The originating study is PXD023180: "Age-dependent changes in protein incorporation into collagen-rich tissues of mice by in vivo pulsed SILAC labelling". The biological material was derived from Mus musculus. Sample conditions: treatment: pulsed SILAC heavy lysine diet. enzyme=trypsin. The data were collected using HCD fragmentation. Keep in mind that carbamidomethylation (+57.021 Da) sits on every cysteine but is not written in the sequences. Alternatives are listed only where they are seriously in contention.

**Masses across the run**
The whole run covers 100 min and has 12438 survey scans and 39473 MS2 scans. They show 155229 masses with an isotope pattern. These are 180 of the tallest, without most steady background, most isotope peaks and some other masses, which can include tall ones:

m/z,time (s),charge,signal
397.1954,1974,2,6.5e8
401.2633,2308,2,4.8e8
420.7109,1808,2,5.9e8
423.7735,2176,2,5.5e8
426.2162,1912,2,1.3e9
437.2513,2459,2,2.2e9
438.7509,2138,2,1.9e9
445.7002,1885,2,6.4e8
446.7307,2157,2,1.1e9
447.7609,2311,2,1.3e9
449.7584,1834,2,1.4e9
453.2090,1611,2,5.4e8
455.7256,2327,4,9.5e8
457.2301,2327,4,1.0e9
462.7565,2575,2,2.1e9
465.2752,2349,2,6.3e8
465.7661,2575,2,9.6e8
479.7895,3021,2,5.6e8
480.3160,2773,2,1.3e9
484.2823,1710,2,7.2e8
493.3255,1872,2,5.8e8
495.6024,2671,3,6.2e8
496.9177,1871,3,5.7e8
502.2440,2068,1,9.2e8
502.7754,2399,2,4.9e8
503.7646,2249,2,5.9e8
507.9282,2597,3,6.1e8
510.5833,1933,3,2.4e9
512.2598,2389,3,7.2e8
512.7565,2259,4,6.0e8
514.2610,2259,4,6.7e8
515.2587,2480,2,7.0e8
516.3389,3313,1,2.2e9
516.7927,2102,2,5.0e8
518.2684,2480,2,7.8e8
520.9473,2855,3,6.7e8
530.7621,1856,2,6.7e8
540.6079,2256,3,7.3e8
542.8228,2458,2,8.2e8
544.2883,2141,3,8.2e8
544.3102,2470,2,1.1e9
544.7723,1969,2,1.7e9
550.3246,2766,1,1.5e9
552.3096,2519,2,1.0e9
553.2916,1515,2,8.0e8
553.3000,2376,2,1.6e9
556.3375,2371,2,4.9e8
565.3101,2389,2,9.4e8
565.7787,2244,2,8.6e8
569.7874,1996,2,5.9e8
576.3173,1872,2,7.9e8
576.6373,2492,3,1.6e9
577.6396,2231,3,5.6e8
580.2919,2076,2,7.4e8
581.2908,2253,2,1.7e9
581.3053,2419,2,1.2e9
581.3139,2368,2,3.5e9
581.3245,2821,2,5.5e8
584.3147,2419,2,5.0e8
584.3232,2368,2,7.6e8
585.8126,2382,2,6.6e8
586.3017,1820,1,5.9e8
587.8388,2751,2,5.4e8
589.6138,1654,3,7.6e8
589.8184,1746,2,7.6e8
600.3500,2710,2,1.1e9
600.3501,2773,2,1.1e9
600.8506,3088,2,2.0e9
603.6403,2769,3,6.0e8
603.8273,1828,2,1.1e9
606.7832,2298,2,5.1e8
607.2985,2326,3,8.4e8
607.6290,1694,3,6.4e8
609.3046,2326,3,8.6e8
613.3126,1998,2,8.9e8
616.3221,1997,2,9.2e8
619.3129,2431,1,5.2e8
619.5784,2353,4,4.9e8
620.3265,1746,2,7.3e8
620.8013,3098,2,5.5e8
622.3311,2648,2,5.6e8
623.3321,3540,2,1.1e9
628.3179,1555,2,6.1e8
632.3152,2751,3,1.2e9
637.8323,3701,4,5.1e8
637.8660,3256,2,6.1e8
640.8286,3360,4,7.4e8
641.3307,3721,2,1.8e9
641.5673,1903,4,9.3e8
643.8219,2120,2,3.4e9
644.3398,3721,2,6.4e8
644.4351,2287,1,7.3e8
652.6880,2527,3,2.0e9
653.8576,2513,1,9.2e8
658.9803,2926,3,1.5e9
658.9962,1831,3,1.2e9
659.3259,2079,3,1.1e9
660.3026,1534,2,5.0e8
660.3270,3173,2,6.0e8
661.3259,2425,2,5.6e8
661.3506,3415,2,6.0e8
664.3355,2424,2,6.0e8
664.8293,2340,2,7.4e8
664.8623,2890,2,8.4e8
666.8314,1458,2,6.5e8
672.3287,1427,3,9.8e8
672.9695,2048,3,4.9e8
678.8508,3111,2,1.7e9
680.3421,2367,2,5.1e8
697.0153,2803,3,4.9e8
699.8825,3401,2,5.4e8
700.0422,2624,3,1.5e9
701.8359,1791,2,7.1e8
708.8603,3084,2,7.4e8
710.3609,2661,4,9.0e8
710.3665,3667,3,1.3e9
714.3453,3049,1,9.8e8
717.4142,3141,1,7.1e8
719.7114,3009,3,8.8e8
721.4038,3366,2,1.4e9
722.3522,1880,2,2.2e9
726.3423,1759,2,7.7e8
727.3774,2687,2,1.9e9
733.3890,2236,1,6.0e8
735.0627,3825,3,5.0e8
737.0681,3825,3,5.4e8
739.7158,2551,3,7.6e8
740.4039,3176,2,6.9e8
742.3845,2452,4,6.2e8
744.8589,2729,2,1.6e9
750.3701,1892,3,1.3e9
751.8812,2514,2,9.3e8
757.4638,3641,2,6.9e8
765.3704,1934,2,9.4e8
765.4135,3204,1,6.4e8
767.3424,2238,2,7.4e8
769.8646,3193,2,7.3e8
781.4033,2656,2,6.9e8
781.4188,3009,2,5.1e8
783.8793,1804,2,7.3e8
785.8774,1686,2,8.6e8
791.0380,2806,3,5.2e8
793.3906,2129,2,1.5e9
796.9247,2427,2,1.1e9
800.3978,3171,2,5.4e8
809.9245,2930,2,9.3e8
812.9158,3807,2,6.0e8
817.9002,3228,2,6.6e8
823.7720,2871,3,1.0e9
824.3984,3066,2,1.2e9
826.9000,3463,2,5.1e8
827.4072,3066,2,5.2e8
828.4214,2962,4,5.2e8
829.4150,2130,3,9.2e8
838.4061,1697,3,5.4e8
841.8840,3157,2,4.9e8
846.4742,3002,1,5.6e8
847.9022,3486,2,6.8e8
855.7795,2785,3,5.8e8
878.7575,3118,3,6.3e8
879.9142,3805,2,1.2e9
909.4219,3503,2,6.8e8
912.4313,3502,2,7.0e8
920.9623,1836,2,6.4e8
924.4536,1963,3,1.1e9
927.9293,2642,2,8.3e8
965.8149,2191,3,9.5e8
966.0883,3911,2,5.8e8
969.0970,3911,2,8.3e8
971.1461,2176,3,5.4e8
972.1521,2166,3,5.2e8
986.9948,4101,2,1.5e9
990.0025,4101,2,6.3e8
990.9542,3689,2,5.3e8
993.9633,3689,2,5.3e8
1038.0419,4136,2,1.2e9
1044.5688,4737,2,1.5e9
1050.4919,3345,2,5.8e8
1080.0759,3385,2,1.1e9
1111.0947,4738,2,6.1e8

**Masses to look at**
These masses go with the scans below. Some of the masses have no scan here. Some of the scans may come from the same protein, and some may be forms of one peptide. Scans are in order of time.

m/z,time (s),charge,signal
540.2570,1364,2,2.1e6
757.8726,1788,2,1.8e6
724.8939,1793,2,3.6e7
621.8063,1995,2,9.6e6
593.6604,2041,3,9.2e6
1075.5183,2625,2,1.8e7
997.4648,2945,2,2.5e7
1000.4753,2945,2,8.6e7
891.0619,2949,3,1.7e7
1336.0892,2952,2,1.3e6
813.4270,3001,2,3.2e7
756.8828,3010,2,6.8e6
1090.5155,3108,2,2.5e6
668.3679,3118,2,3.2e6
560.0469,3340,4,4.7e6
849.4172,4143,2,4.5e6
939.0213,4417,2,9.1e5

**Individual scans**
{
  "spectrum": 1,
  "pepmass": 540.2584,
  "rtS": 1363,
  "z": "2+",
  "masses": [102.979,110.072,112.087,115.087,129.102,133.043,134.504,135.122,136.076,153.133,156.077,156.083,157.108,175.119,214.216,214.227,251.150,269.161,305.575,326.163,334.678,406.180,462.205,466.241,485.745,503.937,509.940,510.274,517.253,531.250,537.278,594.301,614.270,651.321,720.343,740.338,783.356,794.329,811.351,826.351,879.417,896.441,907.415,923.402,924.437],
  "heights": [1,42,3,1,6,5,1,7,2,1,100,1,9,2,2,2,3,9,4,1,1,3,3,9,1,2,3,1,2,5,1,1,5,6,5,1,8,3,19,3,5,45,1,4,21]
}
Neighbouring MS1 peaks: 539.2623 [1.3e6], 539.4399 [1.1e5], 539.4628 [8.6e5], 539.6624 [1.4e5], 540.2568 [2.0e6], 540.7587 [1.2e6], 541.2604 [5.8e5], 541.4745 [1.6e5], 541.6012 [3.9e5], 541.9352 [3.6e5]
ID: RPPDAGGCLH (near certain)
From: Fibrinogen beta chain (Fgb, Q8K0E8)
Peak identities: 110.072 is immonium H, 112.087 is immonium R-NH3, 133.043 is immonium C(cam), 156.077 is y(1), 251.150 is y(2)-H2O, 269.161 is y(2), 326.163 is b(7)(2+), 406.180 is b(8)(2+), 462.205 is y(9)(2+), 466.241 is b(4), 531.250 is parent-H2O(2+), 537.278 is b(5), 594.301 is b(6), 614.270 is y(6), 651.321 is b(7), 783.356 is a(8), 794.329 is b(8)-NH3, 811.351 is b(8), 826.351 is y(8), 896.441 is a(9), 907.415 is b(9)-NH3, 923.402 is y(9), 924.437 is b(9)

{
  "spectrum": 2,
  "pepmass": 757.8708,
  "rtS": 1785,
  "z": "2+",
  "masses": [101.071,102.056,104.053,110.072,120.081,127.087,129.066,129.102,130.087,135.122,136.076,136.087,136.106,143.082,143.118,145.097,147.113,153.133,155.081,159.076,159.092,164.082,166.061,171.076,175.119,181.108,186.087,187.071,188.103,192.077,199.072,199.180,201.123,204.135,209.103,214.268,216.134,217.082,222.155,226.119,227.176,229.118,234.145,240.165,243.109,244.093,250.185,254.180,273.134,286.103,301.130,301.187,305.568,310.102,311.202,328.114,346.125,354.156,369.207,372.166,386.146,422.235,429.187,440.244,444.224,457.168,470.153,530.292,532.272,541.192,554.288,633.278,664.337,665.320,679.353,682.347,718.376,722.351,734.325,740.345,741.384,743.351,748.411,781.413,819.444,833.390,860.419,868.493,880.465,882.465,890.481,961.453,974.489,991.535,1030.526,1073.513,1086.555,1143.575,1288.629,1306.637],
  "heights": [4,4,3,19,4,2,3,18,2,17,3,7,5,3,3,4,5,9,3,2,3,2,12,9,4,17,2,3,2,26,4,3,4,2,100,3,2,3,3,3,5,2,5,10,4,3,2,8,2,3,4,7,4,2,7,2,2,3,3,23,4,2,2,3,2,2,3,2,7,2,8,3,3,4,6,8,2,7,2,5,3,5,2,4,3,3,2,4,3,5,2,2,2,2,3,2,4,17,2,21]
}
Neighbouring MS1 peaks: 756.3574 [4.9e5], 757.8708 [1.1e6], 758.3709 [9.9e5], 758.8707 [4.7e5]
ID: AHYGGFTVQNEASK[+6.0201] (near certain)
From: Fibrinogen beta chain (Fgb, Q8K0E8)
Peak identities: 101.071 is immonium Q, 102.056 is immonium E, 110.072 is immonium H, 120.081 is immonium F, 135.122 is y(1)-H2O, 136.076 is immonium Y, 136.106 is y(1)-NH3, 153.133 is y(1), 159.076 is internal-AS, 181.108 is a(2), 201.123 is internal-TV, 209.103 is b(2), 222.155 is y(2)-H2O, 240.165 is y(2), 243.109 is internal-QN, 244.093 is internal-NE, 273.134 is internal-HY-CO, 301.130 is internal-HY, 311.202 is y(3), 354.156 is b(3)-H2O, 372.166 is b(3), 422.235 is y(4)-H2O, 429.187 is b(4), 440.244 is y(4), 554.288 is y(5), 633.278 is b(6), 664.337 is y(6)-H2O, 665.320 is y(6)-NH3, 682.347 is y(6), 722.351 is y(13)(2+), 734.325 is b(7), 781.413 is y(7), 833.390 is b(8), 882.465 is y(8), 961.453 is b(9), 1086.555 is y(10), 1143.575 is y(11), 1288.629 is y(12)-H2O, 1306.637 is y(12)

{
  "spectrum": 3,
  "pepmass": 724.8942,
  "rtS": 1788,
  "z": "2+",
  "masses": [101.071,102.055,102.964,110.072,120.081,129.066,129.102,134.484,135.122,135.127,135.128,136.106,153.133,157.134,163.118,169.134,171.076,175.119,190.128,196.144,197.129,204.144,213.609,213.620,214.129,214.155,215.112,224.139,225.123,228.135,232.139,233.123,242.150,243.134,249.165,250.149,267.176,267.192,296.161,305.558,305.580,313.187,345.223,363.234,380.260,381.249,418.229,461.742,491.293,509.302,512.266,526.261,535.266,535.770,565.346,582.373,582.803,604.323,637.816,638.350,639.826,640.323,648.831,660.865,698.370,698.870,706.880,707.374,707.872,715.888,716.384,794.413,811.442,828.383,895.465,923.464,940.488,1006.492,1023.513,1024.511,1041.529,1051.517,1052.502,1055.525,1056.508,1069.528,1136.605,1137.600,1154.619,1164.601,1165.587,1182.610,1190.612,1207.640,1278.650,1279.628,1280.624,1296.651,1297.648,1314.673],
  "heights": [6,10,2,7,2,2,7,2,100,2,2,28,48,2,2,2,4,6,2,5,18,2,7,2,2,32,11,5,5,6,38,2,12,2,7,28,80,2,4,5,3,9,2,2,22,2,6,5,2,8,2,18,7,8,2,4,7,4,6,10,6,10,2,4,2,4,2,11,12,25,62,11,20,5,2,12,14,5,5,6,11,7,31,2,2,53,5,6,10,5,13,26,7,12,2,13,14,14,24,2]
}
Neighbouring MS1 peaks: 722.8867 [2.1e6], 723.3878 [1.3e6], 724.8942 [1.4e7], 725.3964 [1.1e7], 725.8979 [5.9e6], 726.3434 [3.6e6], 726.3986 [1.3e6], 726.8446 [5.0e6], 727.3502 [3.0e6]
ID: TR[+6.0201]SLISM[+15.9949]EEINK[+6.0201] (likely)
From: Translin-associated protein X (Tsnax, Q9QZE7), if the peptide is right
Peak identities: 102.055 is immonium E, 135.122 is y(1)-H2O, 136.106 is y(1)-NH3, 153.133 is y(1), 225.123 is internal-EI-H2O, 228.135 is internal-IN, 243.134 is internal-EI, 249.165 is y(2)-H2O, 250.149 is y(2)-NH3, 267.176 is y(2), 363.234 is y(3)-NH3, 380.260 is y(3), 461.742 is b(8)-H2O(2+), 491.293 is y(4)-H2O, 509.302 is y(4), 526.261 is b(9)-H2O(2+), 535.266 is b(9)(2+), 535.770 is b(9)(2+) iso1, 582.803 is b(10)-H2O(2+), 638.350 is y(5), 639.826 is b(11)-H2O(2+), 640.323 is b(11)-NH3(2+), 648.831 is b(11)(2+), 715.888 is parent-H2O(2+), 716.384 is parent-NH3(2+), 794.413 is b(7)-NH3, 811.442 is b(7), 923.464 is b(8)-NH3, 940.488 is b(8), 1041.529 is a(9), 1051.517 is b(9)-H2O, 1052.502 is b(9)-NH3, 1069.528 is b(9), 1154.619 is a(10), 1164.601 is b(10)-H2O, 1165.587 is b(10)-NH3, 1182.610 is b(10), 1278.650 is b(11)-H2O, 1279.628 is b(11)-NH3, 1280.624 is b(11)-NH3 iso1, 1296.651 is b(11)

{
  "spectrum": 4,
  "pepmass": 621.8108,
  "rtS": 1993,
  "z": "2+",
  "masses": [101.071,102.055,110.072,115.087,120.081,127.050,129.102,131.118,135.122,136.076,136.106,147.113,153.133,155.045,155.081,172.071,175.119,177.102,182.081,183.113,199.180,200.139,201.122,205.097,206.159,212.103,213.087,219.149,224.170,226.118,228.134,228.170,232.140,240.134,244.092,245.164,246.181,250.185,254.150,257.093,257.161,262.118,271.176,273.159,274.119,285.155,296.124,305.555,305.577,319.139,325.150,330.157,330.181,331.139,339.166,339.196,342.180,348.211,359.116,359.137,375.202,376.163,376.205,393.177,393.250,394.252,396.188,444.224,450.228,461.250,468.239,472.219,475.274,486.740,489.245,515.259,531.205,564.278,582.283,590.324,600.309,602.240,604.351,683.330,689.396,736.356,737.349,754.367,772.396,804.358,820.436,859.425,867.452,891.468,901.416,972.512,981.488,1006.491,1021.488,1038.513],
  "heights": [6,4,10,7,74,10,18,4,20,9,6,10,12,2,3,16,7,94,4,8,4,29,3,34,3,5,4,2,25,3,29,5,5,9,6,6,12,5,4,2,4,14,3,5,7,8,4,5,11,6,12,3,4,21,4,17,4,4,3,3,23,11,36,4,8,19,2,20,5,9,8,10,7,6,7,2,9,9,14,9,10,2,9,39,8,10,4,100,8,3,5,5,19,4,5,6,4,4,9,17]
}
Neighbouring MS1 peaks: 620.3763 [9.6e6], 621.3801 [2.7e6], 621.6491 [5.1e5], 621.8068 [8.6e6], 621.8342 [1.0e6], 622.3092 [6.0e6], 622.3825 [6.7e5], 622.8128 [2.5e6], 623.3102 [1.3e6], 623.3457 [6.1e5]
ID: GFGNIATNEDAK[+6.0201] (very likely)
From: Fibrinogen beta chain (Fgb, Q8K0E8)
Peak identities: 102.055 is immonium E, 120.081 is immonium F, 135.122 is y(1)-H2O, 136.106 is y(1)-NH3, 153.133 is y(1), 172.071 is internal-GN, 177.102 is a(2), 200.139 is internal-NI-CO, 205.097 is b(2), 206.159 is y(2)-H2O, 224.170 is y(2), 228.134 is internal-NI, 244.092 is internal-NE, 262.118 is b(3), 285.155 is internal-GNI, 319.139 is internal-FGN, 339.196 is y(3), 359.137 is b(4)-NH3, 376.163 is b(4), 450.228 is y(4)-H2O, 461.250 is a(5), 468.239 is y(4), 472.219 is b(5)-NH3, 489.245 is b(5), 582.283 is y(5), 683.330 is y(6), 736.356 is y(7)-H2O, 754.367 is y(7), 867.452 is y(8), 981.488 is y(9), 1021.488 is y(10)-NH3, 1038.513 is y(10)

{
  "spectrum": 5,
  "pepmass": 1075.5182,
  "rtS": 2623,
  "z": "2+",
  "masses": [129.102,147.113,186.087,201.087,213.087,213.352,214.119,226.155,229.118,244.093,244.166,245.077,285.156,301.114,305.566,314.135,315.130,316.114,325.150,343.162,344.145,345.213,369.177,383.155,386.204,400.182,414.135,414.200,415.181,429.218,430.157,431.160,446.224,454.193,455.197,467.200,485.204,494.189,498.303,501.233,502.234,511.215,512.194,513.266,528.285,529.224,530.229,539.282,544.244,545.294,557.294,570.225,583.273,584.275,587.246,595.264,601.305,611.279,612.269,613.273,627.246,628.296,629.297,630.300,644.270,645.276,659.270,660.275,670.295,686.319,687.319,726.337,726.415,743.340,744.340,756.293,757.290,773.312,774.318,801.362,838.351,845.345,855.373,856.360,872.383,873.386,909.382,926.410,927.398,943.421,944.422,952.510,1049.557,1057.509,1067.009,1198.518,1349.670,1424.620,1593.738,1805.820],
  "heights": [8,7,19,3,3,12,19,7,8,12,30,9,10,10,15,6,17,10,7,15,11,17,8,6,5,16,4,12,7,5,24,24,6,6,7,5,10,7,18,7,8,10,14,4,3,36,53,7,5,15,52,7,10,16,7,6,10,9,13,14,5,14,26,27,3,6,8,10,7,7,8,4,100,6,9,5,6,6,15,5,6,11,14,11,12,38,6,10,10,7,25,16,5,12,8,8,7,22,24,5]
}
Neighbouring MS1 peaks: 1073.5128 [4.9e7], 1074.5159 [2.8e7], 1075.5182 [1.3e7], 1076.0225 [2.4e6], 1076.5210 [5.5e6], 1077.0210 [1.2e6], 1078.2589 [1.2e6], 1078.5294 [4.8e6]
ID: RLLDLDPEPQGDEDPDTPK (near certain)
From: Cathelicidin antimicrobial peptide (Camp, P51437)
Peak identities: 129.102 is y(1)-H2O, 147.113 is y(1), 226.155 is y(2)-H2O, 244.166 is y(2), 301.114 is internal-QGD, 314.135 is internal-PDT, 344.145 is internal-DLD, 345.213 is y(3), 430.157 is internal-QGDE, 498.303 is b(4), 539.282 is y(5)-H2O, 557.294 is y(5), 726.415 is b(6), 801.362 is y(7), 952.510 is b(8), 1049.557 is b(9), 1067.009 is parent-NH3(2+), 1198.518 is y(11), 1349.670 is b(12), 1424.620 is y(13), 1593.738 is b(14), 1805.820 is b(16)

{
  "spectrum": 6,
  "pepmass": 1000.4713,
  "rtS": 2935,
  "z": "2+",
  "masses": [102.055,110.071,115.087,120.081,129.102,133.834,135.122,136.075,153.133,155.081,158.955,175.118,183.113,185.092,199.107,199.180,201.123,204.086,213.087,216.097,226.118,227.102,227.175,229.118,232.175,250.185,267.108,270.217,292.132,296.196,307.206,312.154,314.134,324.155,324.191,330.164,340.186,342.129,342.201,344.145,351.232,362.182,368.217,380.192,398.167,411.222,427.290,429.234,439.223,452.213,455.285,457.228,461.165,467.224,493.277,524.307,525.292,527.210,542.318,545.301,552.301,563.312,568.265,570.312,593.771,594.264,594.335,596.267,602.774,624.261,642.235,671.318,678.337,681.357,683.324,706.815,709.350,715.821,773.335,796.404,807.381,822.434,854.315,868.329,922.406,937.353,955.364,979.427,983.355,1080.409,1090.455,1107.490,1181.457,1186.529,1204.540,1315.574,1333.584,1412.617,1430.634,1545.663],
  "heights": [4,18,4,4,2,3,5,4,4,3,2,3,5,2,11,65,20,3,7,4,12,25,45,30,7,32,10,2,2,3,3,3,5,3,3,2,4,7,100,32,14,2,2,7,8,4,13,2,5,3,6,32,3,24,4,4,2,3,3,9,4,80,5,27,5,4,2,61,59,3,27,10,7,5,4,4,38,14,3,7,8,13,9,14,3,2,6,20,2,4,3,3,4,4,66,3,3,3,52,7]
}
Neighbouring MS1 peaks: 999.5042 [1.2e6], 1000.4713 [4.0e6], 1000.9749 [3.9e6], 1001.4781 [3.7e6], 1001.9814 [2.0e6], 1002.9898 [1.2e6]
ID: LLDLDPEPQGDEDPDTPK[+6.0201] (near certain)
From: Cathelicidin antimicrobial peptide (Camp, P51437)
Peak identities: 102.055 is immonium E, 135.122 is y(1)-H2O, 153.133 is y(1), 185.092 is internal-DP-CO, 199.107 is internal-TP, 199.180 is a(2), 201.123 is internal-LD-CO, 213.087 is internal-DP, 226.118 is internal-PQ, 227.102 is internal-PE, 227.175 is b(2), 229.118 is internal-LD, 232.175 is y(2)-H2O, 250.185 is y(2), 314.134 is internal-PDT, 324.155 is internal-PEP, 324.191 is b(3)-H2O, 342.129 is internal-DPE, 342.201 is b(3), 344.145 is internal-DLD, 351.232 is y(3), 398.167 is internal-PQGD, 427.290 is a(4), 452.213 is internal-PEPQ, 455.285 is b(4), 457.228 is internal-LDLD, 527.210 is internal-PQGDE, 542.318 is a(5), 545.301 is y(5)-H2O, 552.301 is b(5)-H2O, 563.312 is y(5), 570.312 is b(5), 593.771 is y(11)-H2O(2+), 594.264 is y(11)-NH3(2+), 602.774 is y(11)(2+), 624.261 is internal-PEPQGD, 642.235 is internal-PQGDED, 678.337 is y(6), 706.815 is y(13)-H2O(2+), 715.821 is y(13)(2+), 773.335 is y(14)(2+), 796.404 is b(7), 807.381 is y(7), 922.406 is y(8), 979.427 is y(9), 1090.455 is y(10)-NH3, 1107.490 is y(10), 1186.529 is y(11)-H2O, 1204.540 is y(11), 1315.574 is y(12)-H2O, 1333.584 is y(12), 1412.617 is y(13)-H2O, 1430.634 is y(13), 1545.663 is y(14)

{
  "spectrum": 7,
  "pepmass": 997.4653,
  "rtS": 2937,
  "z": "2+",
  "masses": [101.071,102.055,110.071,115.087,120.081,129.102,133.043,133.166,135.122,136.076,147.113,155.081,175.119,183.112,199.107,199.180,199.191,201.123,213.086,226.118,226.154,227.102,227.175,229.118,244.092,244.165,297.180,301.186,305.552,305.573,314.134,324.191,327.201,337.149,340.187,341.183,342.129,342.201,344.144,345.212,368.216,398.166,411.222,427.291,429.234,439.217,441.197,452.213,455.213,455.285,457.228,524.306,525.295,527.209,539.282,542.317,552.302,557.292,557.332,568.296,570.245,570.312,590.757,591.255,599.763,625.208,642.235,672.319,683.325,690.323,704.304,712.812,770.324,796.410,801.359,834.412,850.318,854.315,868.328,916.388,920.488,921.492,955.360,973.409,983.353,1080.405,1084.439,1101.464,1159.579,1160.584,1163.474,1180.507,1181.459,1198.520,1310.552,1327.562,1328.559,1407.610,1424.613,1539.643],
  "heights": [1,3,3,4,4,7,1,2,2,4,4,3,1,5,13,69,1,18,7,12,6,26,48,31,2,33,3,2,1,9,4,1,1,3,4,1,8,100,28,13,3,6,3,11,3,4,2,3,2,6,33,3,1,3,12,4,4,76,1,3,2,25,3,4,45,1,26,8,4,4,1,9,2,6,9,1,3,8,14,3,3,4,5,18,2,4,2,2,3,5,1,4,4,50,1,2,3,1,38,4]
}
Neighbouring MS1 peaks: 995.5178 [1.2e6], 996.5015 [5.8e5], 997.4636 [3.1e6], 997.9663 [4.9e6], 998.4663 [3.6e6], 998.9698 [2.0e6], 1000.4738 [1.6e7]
Compared with scan 6, this peptide measures about 6.01 Da lighter. The peaks in common include scan 6's b(2), b(3), b(4), b(5) and b(7). Moved by the same mass: scan 6's y(3) to 345.212, y(5) to 557.292, y(6) to 672.319, y(7) to 801.359, y(8) to 916.388.
ID: LLDLDPEPQGDEDPDTPK (near certain)
From: Cathelicidin antimicrobial peptide (Camp, P51437)
Peak identities: 101.071 is immonium Q, 102.055 is immonium E, 129.102 is y(1)-H2O, 147.113 is y(1), 199.107 is internal-TP, 199.180 is a(2), 201.123 is internal-LD-CO, 213.086 is internal-DP, 226.118 is internal-PQ, 226.154 is y(2)-H2O, 227.102 is internal-PE, 227.175 is b(2), 229.118 is internal-LD, 244.165 is y(2), 314.134 is internal-PDT, 324.191 is b(3)-H2O, 327.201 is y(3)-H2O, 342.129 is internal-DPE, 342.201 is b(3), 344.144 is internal-DLD, 345.212 is y(3), 398.166 is internal-PQGD, 427.291 is a(4), 441.197 is internal-DLDP, 452.213 is internal-PEPQ, 455.213 is internal-LDPE, 455.285 is b(4), 457.228 is internal-LDLD, 527.209 is internal-PQGDE, 539.282 is y(5)-H2O, 542.317 is a(5), 552.302 is b(5)-H2O, 557.292 is y(5), 570.312 is b(5), 590.757 is y(11)-H2O(2+), 591.255 is y(11)-NH3(2+), 599.763 is y(11)(2+), 642.235 is internal-PQGDED, 672.319 is y(6), 704.304 is y(13)-NH3(2+), 712.812 is y(13)(2+), 770.324 is y(14)(2+), 796.410 is b(7), 801.359 is y(7), 916.388 is y(8), 973.409 is y(9), 1084.439 is y(10)-NH3, 1101.464 is y(10), 1180.507 is y(11)-H2O, 1198.520 is y(11), 1327.562 is y(12), 1328.559 is y(12) iso1, 1424.613 is y(13), 1539.643 is y(14)

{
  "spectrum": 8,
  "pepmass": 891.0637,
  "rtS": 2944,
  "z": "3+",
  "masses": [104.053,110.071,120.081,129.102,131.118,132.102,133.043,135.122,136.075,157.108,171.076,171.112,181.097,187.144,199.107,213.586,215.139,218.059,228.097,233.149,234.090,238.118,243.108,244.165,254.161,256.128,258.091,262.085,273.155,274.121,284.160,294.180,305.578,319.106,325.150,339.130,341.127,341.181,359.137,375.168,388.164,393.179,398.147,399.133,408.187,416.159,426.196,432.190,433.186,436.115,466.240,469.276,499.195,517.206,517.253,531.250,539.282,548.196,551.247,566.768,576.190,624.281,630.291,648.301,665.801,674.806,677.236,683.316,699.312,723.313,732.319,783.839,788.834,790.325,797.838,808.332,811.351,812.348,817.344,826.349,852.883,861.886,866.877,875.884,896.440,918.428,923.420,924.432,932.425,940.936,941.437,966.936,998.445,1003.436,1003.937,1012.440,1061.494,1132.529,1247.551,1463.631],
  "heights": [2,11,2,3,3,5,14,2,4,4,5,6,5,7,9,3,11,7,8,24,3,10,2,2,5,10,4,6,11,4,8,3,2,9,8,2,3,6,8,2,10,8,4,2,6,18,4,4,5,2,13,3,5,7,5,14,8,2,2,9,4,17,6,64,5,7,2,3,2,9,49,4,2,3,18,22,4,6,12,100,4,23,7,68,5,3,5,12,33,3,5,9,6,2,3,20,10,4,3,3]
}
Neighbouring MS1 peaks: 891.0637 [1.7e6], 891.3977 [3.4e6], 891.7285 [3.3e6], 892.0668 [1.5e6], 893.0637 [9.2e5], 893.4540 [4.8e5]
Relative to scan 1, this peptide measures about 1591.67 Da heavier. The peaks in common include that scan's b(4), b(8) and b(9).
ID: RPPDAGGCLHADTDMGVLCPTGCTL (near certain)
From: Fibrinogen beta chain (Fgb, Q8K0E8)
Peak identities: 104.053 is immonium M, 110.071 is immonium H, 132.102 is y(1), 133.043 is immonium C(cam), 171.112 is internal-PT-CO, 181.097 is internal-PT-H2O, 199.107 is internal-PT, 215.139 is y(2)-H2O, 218.059 is internal-GC, 233.149 is y(2), 234.090 is internal-CT-CO, 238.118 is internal-PTG-H2O, 254.161 is b(2), 256.128 is internal-PTG, 258.091 is internal-CP, 262.085 is internal-CT, 274.121 is internal-CL, 319.106 is internal-TGC, 341.127 is internal-CPT-H2O, 359.137 is internal-CPT, 375.168 is y(3)-H2O, 388.164 is internal-GGCL, 393.179 is y(3), 416.159 is internal-CPTG, 432.190 is y(4)-H2O, 466.240 is b(4), 517.206 is internal-PTGCT, 531.250 is b(10)(2+), 551.247 is y(5), 566.768 is b(11)(2+), 624.281 is b(12)(2+), 630.291 is y(6)-H2O, 648.301 is y(6), 665.801 is b(13)-H2O(2+), 674.806 is b(13)(2+), 723.313 is b(14)-H2O(2+), 732.319 is b(14)(2+), 788.834 is b(15)-H2O(2+), 790.325 is y(7)-H2O, 797.838 is b(15)(2+), 808.332 is y(7), 811.351 is b(8), 817.344 is b(16)-H2O(2+), 826.349 is b(16)(2+), 866.877 is b(17)-H2O(2+), 875.884 is b(17)(2+), 896.440 is a(9), 923.420 is b(18)-H2O(2+), 924.432 is b(9), 932.425 is b(18)(2+), 1003.436 is b(19)-H2O(2+), 1003.937 is b(19)-H2O(2+) iso1, 1012.440 is b(19)(2+), 1061.494 is b(10), 1132.529 is b(11), 1247.551 is b(12), 1463.631 is b(14)

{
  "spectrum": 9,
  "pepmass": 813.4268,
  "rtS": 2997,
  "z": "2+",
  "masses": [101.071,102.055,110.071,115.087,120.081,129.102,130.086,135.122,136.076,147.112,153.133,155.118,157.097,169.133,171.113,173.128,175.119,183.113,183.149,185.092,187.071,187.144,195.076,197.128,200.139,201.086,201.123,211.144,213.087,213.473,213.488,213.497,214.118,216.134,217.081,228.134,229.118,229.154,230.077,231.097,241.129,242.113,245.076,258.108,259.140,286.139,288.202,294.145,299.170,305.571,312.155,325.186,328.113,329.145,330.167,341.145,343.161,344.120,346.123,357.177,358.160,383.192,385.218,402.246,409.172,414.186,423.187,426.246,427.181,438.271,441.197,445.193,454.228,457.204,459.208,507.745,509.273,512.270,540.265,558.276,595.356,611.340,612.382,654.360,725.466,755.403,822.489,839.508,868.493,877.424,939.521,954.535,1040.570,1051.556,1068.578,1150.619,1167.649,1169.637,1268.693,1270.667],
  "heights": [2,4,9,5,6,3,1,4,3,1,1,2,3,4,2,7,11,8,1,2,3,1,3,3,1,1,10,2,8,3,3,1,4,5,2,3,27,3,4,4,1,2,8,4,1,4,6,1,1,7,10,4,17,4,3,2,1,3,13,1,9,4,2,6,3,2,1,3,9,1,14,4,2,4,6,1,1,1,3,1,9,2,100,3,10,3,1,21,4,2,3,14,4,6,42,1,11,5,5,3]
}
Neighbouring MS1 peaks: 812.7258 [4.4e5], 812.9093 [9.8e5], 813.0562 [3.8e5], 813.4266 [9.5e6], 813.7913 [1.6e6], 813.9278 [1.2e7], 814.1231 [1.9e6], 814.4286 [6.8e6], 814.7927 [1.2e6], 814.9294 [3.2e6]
ID: IDETVNDNIPLNLR (near certain)
From: Fibrinogen beta chain (Fgb, Q8K0E8)
Peak identities: 102.055 is immonium E, 175.119 is y(1), 183.149 is internal-IP-CO, 200.139 is internal-NI-CO, 201.123 is a(2), 211.144 is internal-IP, 213.087 is internal-ET-H2O, 214.118 is internal-VN, 217.081 is internal-DE-CO, 228.134 is internal-NI, 229.118 is b(2), 230.077 is internal-ND, 231.097 is internal-ET, 245.076 is internal-DE, 288.202 is y(2), 325.186 is internal-NIP, 328.113 is internal-DET-H2O, 329.145 is internal-VND, 330.167 is a(3), 343.161 is internal-DNI, 344.120 is internal-NDN, 346.123 is internal-DET, 358.160 is b(3), 385.218 is y(3)-NH3, 402.246 is y(3), 438.271 is internal-NIPL, 441.197 is b(4)-H2O, 445.193 is internal-DETV, 457.204 is internal-NDNI, 459.208 is b(4), 540.265 is b(5)-H2O, 558.276 is b(5), 595.356 is y(5)-NH3, 612.382 is y(5), 725.466 is y(6), 822.489 is y(7)-NH3, 839.508 is y(7), 954.535 is y(8), 1051.556 is y(9)-NH3, 1068.578 is y(9), 1150.619 is y(10)-NH3, 1167.649 is y(10), 1268.693 is y(11)

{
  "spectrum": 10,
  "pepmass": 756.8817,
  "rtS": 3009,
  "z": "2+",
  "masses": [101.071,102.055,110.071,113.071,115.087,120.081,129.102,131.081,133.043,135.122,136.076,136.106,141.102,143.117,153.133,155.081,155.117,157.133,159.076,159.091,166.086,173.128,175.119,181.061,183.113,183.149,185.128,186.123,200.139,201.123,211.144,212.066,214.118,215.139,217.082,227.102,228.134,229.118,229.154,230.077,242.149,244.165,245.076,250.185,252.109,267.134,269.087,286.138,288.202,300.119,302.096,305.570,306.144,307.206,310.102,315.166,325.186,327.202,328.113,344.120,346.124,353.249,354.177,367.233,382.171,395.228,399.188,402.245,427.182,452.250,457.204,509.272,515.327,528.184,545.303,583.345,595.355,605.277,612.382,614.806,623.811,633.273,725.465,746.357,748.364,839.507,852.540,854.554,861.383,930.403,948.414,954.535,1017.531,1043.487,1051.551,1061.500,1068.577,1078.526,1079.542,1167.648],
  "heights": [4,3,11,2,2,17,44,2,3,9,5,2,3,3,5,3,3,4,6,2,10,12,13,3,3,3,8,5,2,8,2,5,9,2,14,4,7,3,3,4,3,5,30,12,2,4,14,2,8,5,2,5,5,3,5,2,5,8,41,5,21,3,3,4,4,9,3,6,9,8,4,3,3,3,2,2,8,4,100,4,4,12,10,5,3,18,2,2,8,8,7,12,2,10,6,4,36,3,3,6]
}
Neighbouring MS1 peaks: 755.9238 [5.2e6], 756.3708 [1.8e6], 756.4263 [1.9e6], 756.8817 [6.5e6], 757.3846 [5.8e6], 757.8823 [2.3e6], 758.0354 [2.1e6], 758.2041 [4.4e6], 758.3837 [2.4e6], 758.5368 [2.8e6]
Relative to scan 9, the neutral mass is about 113.09 Da lighter. The peaks in common include that scan's y(2), y(3), y(5), y(6), y(7), y(8), y(9) and y(10). Shifted by that mass: that scan's b(3) to 245.076 (b(2) here), b(4) to 346.124 (b(3) here).
ID: DETVNDNIPLNLR (near certain)
From: Fibrinogen beta chain (Fgb, Q8K0E8)
Peak identities: 102.055 is immonium E, 173.128 is internal-TV-CO, 175.119 is y(1), 183.113 is internal-TV-H2O, 183.149 is internal-IP-CO, 186.123 is internal-VN-CO, 200.139 is internal-NI-CO, 201.123 is internal-TV, 211.144 is internal-IP, 214.118 is internal-VN, 217.082 is a(2), 228.134 is internal-NI, 230.077 is internal-ND, 245.076 is b(2), 288.202 is y(2), 315.166 is internal-TVN, 325.186 is internal-NIP, 328.113 is b(3)-H2O, 344.120 is internal-NDN, 346.124 is b(3), 402.245 is y(3), 427.182 is b(4)-H2O, 457.204 is internal-NDNI, 515.327 is y(4), 595.355 is y(5)-NH3, 612.382 is y(5), 725.465 is y(6), 748.364 is parent-NH3(2+), 839.507 is y(7), 954.535 is y(8), 1051.551 is y(9)-NH3, 1068.577 is y(9), 1167.648 is y(10)

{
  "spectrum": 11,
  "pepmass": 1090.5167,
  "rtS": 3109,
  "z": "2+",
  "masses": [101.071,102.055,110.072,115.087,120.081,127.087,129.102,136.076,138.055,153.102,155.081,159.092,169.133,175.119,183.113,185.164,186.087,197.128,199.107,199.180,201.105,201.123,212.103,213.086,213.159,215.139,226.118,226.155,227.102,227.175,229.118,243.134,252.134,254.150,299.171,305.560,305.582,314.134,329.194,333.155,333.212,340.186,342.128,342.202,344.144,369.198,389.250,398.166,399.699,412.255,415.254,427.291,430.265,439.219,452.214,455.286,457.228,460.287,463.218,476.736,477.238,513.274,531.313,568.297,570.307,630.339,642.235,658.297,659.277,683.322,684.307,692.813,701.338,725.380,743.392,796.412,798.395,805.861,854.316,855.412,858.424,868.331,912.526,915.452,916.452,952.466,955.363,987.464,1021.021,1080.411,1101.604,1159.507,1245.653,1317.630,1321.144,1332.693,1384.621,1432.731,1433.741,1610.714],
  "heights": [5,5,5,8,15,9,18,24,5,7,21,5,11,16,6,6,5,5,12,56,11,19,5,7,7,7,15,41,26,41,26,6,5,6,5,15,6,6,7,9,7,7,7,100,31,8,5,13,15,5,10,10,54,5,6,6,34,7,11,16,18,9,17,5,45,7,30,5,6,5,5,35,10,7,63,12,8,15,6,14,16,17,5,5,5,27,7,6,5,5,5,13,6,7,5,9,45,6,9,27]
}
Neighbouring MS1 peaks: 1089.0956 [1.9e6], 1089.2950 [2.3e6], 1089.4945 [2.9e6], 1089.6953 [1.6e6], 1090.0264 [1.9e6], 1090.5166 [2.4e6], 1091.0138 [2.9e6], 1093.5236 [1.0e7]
Relative to scan 7, the neutral mass is about 186.10 Da heavier. Shared peaks include that scan's b(2), b(3), b(4), b(5) and b(7). Shifted by that mass: scan 7's y(1) to 333.212 (y(3) here), y(2) to 430.265 (y(4) here), y(3) to 531.313 (y(5) here), y(5) to 743.392 (y(7) here), y(6) to 858.424 (y(8) here).
ID: LLDLDPEPQGDEDPDTPKSV (near certain)
From: Cathelicidin antimicrobial peptide (Camp, P51437)
Peak identities: 101.071 is immonium Q, 102.055 is immonium E, 186.087 is internal-QG, 199.107 is internal-TP, 199.180 is a(2), 201.123 is internal-LD-CO, 213.086 is internal-DP, 226.118 is internal-PQ, 226.155 is internal-PK, 227.102 is internal-PE, 227.175 is b(2), 229.118 is internal-LD, 314.134 is internal-PDT, 333.212 is y(3), 342.128 is internal-DPE, 342.202 is b(3), 344.144 is internal-DLD, 398.166 is internal-PQGD, 412.255 is y(4)-H2O, 427.291 is a(4), 430.265 is y(4), 452.214 is internal-PEPQ, 455.286 is b(4), 457.228 is internal-LDLD, 531.313 is y(5), 570.307 is b(5), 642.235 is internal-PQGDED, 684.307 is y(13)-NH3(2+), 692.813 is y(13)(2+), 725.380 is y(7)-H2O, 743.392 is y(7), 796.412 is b(7), 805.861 is y(15)(2+), 858.424 is y(8), 987.464 is y(9), 1159.507 is y(11), 1384.621 is y(13), 1610.714 is y(15)

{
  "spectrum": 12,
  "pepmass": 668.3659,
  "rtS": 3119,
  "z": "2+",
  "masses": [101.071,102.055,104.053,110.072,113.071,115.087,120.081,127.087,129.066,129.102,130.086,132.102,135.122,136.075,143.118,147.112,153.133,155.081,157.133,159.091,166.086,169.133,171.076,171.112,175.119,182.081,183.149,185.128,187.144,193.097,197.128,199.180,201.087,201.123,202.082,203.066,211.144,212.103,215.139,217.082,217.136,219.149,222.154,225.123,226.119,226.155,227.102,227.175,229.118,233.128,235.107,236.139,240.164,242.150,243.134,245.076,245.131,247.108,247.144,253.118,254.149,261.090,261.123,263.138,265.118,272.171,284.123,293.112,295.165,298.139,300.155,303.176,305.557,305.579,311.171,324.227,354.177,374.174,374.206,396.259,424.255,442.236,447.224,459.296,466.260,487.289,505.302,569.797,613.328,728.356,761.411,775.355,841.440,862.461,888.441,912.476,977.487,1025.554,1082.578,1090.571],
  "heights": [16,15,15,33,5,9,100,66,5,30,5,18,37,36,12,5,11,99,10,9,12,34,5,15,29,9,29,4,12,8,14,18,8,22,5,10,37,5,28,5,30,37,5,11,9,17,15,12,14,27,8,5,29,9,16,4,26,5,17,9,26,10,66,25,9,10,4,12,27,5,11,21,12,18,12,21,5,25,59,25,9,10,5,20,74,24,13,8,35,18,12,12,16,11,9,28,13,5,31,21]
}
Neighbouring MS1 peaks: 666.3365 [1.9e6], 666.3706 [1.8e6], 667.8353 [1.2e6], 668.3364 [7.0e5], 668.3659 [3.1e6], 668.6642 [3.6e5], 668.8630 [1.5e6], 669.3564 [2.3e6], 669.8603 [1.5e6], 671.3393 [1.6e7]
ID: GPVGLAIDFPESK[+6.0201] (near certain)
From: Prolow-density lipoprotein receptor-related protein 1 (Lrp1, Q91ZX7)
Peak identities: 102.055 is immonium E, 120.081 is immonium F, 127.087 is a(2), 135.122 is y(1)-H2O, 153.133 is y(1), 155.081 is b(2), 222.154 is y(2)-H2O, 226.155 is a(3), 236.139 is b(3)-H2O, 240.164 is y(2), 242.150 is internal-GLA, 254.149 is b(3), 300.155 is internal-AID, 311.171 is b(4), 374.174 is internal-FPE, 396.259 is a(5), 424.255 is b(5), 447.224 is internal-AIDF, 466.260 is y(4), 613.328 is y(5), 728.356 is y(6), 841.440 is y(7), 912.476 is y(8), 1025.554 is y(9), 1082.578 is y(10)

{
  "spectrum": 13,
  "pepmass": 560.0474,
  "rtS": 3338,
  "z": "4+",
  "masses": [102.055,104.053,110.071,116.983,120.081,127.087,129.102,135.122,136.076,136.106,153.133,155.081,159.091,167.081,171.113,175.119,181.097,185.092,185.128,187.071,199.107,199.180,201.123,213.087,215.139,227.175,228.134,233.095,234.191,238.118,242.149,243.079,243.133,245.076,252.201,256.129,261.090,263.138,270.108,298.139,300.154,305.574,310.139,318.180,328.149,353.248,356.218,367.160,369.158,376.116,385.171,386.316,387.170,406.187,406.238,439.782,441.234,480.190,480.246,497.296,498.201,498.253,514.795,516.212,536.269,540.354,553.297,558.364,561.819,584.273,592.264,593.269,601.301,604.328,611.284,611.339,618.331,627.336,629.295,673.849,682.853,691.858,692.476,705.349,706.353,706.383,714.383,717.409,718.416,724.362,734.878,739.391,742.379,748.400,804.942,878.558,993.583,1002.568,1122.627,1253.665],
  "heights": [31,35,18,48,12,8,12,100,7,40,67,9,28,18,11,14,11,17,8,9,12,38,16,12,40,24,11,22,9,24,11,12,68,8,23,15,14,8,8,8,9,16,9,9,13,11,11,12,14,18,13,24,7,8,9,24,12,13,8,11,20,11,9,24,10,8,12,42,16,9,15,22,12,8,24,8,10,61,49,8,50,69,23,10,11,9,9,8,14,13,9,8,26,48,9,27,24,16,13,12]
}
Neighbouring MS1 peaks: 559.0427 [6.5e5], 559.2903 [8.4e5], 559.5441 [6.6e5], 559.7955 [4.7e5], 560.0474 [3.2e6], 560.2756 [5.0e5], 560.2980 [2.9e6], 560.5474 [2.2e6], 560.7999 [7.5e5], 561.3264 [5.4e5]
ID: MGPTELLIEMEDWK[+6.0201]GDK[+6.0201]VK[+6.0201] (near certain)
From: Fibrinogen beta chain (Fgb, Q8K0E8)
Peak identities: 102.055 is immonium E, 104.053 is immonium M, 127.087 is internal-GP-CO, 135.122 is y(1)-H2O, 136.106 is y(1)-NH3, 153.133 is y(1), 155.081 is internal-GP, 159.091 is immonium W, 171.113 is internal-PT-CO, 181.097 is internal-PT-H2O, 199.107 is internal-PT, 199.180 is internal-LL-CO, 215.139 is internal-EL-CO, 227.175 is internal-LL, 233.095 is internal-EM-CO, 234.191 is y(2)-H2O, 238.118 is internal-GPT-H2O, 243.079 is internal-EM-H2O, 243.133 is internal-EL, 245.076 is internal-ED, 252.201 is y(2), 256.129 is internal-GPT, 261.090 is internal-EM, 310.139 is internal-PTE-H2O, 328.149 is internal-PTE, 356.218 is internal-ELL, 369.158 is b(4)-H2O, 376.116 is internal-MED, 385.171 is internal-GPTE, 386.316 is y(3), 387.170 is b(4), 406.238 is internal-GDK[+6.0201]V, 439.782 is y(7)(2+), 441.234 is internal-PTEL, 497.296 is y(8)(2+), 498.201 is b(5)-H2O, 516.212 is b(5), 540.354 is y(5)-H2O, 558.364 is y(5), 561.819 is y(9)(2+), 601.301 is a(6), 611.284 is b(6)-H2O, 618.331 is y(10)-H2O(2+), 627.336 is y(10)(2+), 629.295 is b(6), 682.853 is y(11)-H2O(2+), 691.858 is y(11)(2+), 692.476 is y(6), 714.383 is a(7), 724.362 is b(7)-H2O, 739.391 is y(12)-H2O(2+), 742.379 is b(7), 748.400 is y(12)(2+), 804.942 is y(13)(2+), 878.558 is y(7), 993.583 is y(8), 1122.627 is y(9), 1253.665 is y(10)

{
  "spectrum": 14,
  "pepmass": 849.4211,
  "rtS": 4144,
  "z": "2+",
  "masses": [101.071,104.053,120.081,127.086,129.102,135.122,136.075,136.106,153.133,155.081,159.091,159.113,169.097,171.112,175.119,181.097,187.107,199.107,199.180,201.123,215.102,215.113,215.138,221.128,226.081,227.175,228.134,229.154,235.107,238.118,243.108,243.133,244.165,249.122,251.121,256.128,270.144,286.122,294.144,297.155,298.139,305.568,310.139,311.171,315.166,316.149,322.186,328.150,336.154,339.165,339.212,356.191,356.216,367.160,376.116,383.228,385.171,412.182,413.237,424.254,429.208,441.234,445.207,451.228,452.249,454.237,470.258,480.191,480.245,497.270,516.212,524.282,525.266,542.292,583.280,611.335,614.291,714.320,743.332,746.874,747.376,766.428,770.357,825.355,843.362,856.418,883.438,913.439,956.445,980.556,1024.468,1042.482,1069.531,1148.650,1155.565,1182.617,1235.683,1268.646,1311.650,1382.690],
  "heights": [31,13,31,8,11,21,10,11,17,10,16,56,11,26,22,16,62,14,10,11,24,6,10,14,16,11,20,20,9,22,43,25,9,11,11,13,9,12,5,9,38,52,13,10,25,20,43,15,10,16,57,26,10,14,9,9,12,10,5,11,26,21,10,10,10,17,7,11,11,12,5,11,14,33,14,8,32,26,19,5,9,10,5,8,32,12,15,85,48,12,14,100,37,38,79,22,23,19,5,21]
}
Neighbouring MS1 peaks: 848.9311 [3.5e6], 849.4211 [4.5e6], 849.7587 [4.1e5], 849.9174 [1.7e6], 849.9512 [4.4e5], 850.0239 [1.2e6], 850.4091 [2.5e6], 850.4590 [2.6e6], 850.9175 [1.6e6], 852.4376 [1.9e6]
Relative to scan 13, this peptide measures about 539.33 Da lighter. Recurring here: that scan's b(5) and y(1). Moved by the same mass: that scan's y(9) to 583.280 (y(4) here), y(10) to 714.320 (y(5) here).
ID: MGPTELLIEMEDWK[+6.0201] (very likely)
From: Fibrinogen beta chain (Fgb, Q8K0E8)
Peak identities: 104.053 is immonium M, 135.122 is y(1)-H2O, 136.106 is y(1)-NH3, 153.133 is y(1), 159.091 is immonium W, 286.122 is b(3), 322.186 is y(2)-NH3, 339.212 is y(2), 454.237 is y(3), 516.212 is b(5), 583.280 is y(4), 714.320 is y(5), 746.874 is y(12)-NH3(2+), 825.355 is y(6)-H2O, 843.362 is y(6), 956.445 is y(7), 1069.531 is y(8), 1182.617 is y(9), 1311.650 is y(10)

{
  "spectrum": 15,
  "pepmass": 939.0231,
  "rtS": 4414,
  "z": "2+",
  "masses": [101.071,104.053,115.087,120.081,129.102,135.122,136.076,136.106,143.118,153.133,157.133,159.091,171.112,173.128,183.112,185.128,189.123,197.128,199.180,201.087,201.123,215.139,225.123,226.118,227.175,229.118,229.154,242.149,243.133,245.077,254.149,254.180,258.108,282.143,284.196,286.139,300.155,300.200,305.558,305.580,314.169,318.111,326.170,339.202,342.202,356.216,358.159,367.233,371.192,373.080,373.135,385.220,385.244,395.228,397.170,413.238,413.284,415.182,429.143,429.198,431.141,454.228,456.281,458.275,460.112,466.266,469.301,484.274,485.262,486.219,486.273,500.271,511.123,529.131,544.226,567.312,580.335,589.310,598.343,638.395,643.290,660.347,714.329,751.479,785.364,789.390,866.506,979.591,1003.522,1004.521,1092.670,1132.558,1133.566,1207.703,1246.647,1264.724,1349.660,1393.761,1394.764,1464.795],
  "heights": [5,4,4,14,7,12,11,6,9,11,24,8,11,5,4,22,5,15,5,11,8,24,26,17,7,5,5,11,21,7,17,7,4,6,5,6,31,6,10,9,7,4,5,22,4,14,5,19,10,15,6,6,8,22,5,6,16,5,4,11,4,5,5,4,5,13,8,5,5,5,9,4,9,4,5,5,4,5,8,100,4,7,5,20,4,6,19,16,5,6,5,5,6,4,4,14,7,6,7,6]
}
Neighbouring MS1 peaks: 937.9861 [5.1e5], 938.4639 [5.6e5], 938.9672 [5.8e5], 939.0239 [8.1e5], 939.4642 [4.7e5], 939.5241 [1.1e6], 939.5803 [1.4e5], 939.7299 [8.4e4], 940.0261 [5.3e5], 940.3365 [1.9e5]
ID: ELGLAEGDIIDIPQLFK[+6.0201] (near certain)
From: Protein-arginine deiminase type-3 (Padi3, Q9Z184) (or a close relative)
Peak identities: 101.071 is immonium Q, 120.081 is immonium F, 135.122 is y(1)-H2O, 136.106 is y(1)-NH3, 143.118 is internal-LG-CO, 153.133 is y(1), 157.133 is internal-LA-CO, 171.112 is internal-LG, 185.128 is internal-LA, 199.180 is internal-II-CO, 201.087 is internal-AE, 201.123 is internal-DI-CO, 215.139 is a(2), 225.123 is b(2)-H2O, 226.118 is internal-PQ, 227.175 is internal-II, 229.118 is internal-DI, 242.149 is internal-QL, 243.133 is b(2), 258.108 is internal-AEG, 282.143 is b(3)-H2O, 284.196 is internal-LGL, 286.139 is internal-GDI, 300.155 is b(3), 300.200 is y(2), 314.169 is internal-LAE, 326.170 is internal-DIP, 339.202 is internal-IPQ, 342.202 is internal-DII, 371.192 is internal-GLAE, 373.135 is internal-AEGD, 385.244 is a(4), 395.228 is b(4)-H2O, 413.238 is b(4), 413.284 is y(3), 415.182 is internal-EGDI, 454.228 is internal-DIPQ, 456.281 is a(5), 466.266 is b(5)-H2O, 484.274 is b(5), 486.273 is internal-PQLF, 638.395 is y(5), 751.479 is y(6), 785.364 is b(8), 866.506 is y(7), 979.591 is y(8), 1092.670 is y(9), 1207.703 is y(10), 1264.724 is y(11), 1393.761 is y(12), 1394.764 is y(12) iso1, 1464.795 is y(13)

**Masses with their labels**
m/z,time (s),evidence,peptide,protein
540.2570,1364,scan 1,RPPDAGGCLH,Fgb
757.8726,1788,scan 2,AHYGGFTVQNEASK[+6.0201],Fgb
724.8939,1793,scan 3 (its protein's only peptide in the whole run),TR[+6.0201]SLISM[+15.9949]EEINK[+6.0201] (uncertain),"Tsnax, if the peptide is right (rests on one peptide)"
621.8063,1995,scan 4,GFGNIATNEDAK[+6.0201],Fgb
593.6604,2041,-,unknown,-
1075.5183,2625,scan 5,RLLDLDPEPQGDEDPDTPK,Camp
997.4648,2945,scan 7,LLDLDPEPQGDEDPDTPK,Camp
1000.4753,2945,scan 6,LLDLDPEPQGDEDPDTPK[+6.0201],Camp
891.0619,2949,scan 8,RPPDAGGCLHADTDMGVLCPTGCTL,Fgb
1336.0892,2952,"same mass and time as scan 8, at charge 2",RPPDAGGCLHADTDMGVLCPTGCTL,Fgb
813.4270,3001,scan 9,IDETVNDNIPLNLR,Fgb
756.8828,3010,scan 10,DETVNDNIPLNLR,Fgb
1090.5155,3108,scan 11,LLDLDPEPQGDEDPDTPKSV,Camp
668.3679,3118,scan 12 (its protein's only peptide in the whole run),GPVGLAIDFPESK[+6.0201],Lrp1 (rests on one peptide)
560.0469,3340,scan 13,MGPTELLIEMEDWK[+6.0201]GDK[+6.0201]VK[+6.0201],Fgb
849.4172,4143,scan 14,MGPTELLIEMEDWK[+6.0201],Fgb
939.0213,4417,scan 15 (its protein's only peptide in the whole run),ELGLAEGDIIDIPQLFK[+6.0201],Padi3 (or a close relative) (rests on one peptide)

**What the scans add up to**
- Scans 1, 2, 4, 8, 9, 10, 13 and 14: 8 peptides of Fibrinogen beta chain (Fgb, Q8K0E8). These scans cover residues 78-102, 173-186, 292-303 and 325-357 of its 481 residues.
- Scans 5, 6, 7 and 11: 3 peptides of Cathelicidin antimicrobial peptide (Camp, P51437). These scans cover residues 54-74 of its 172 residues.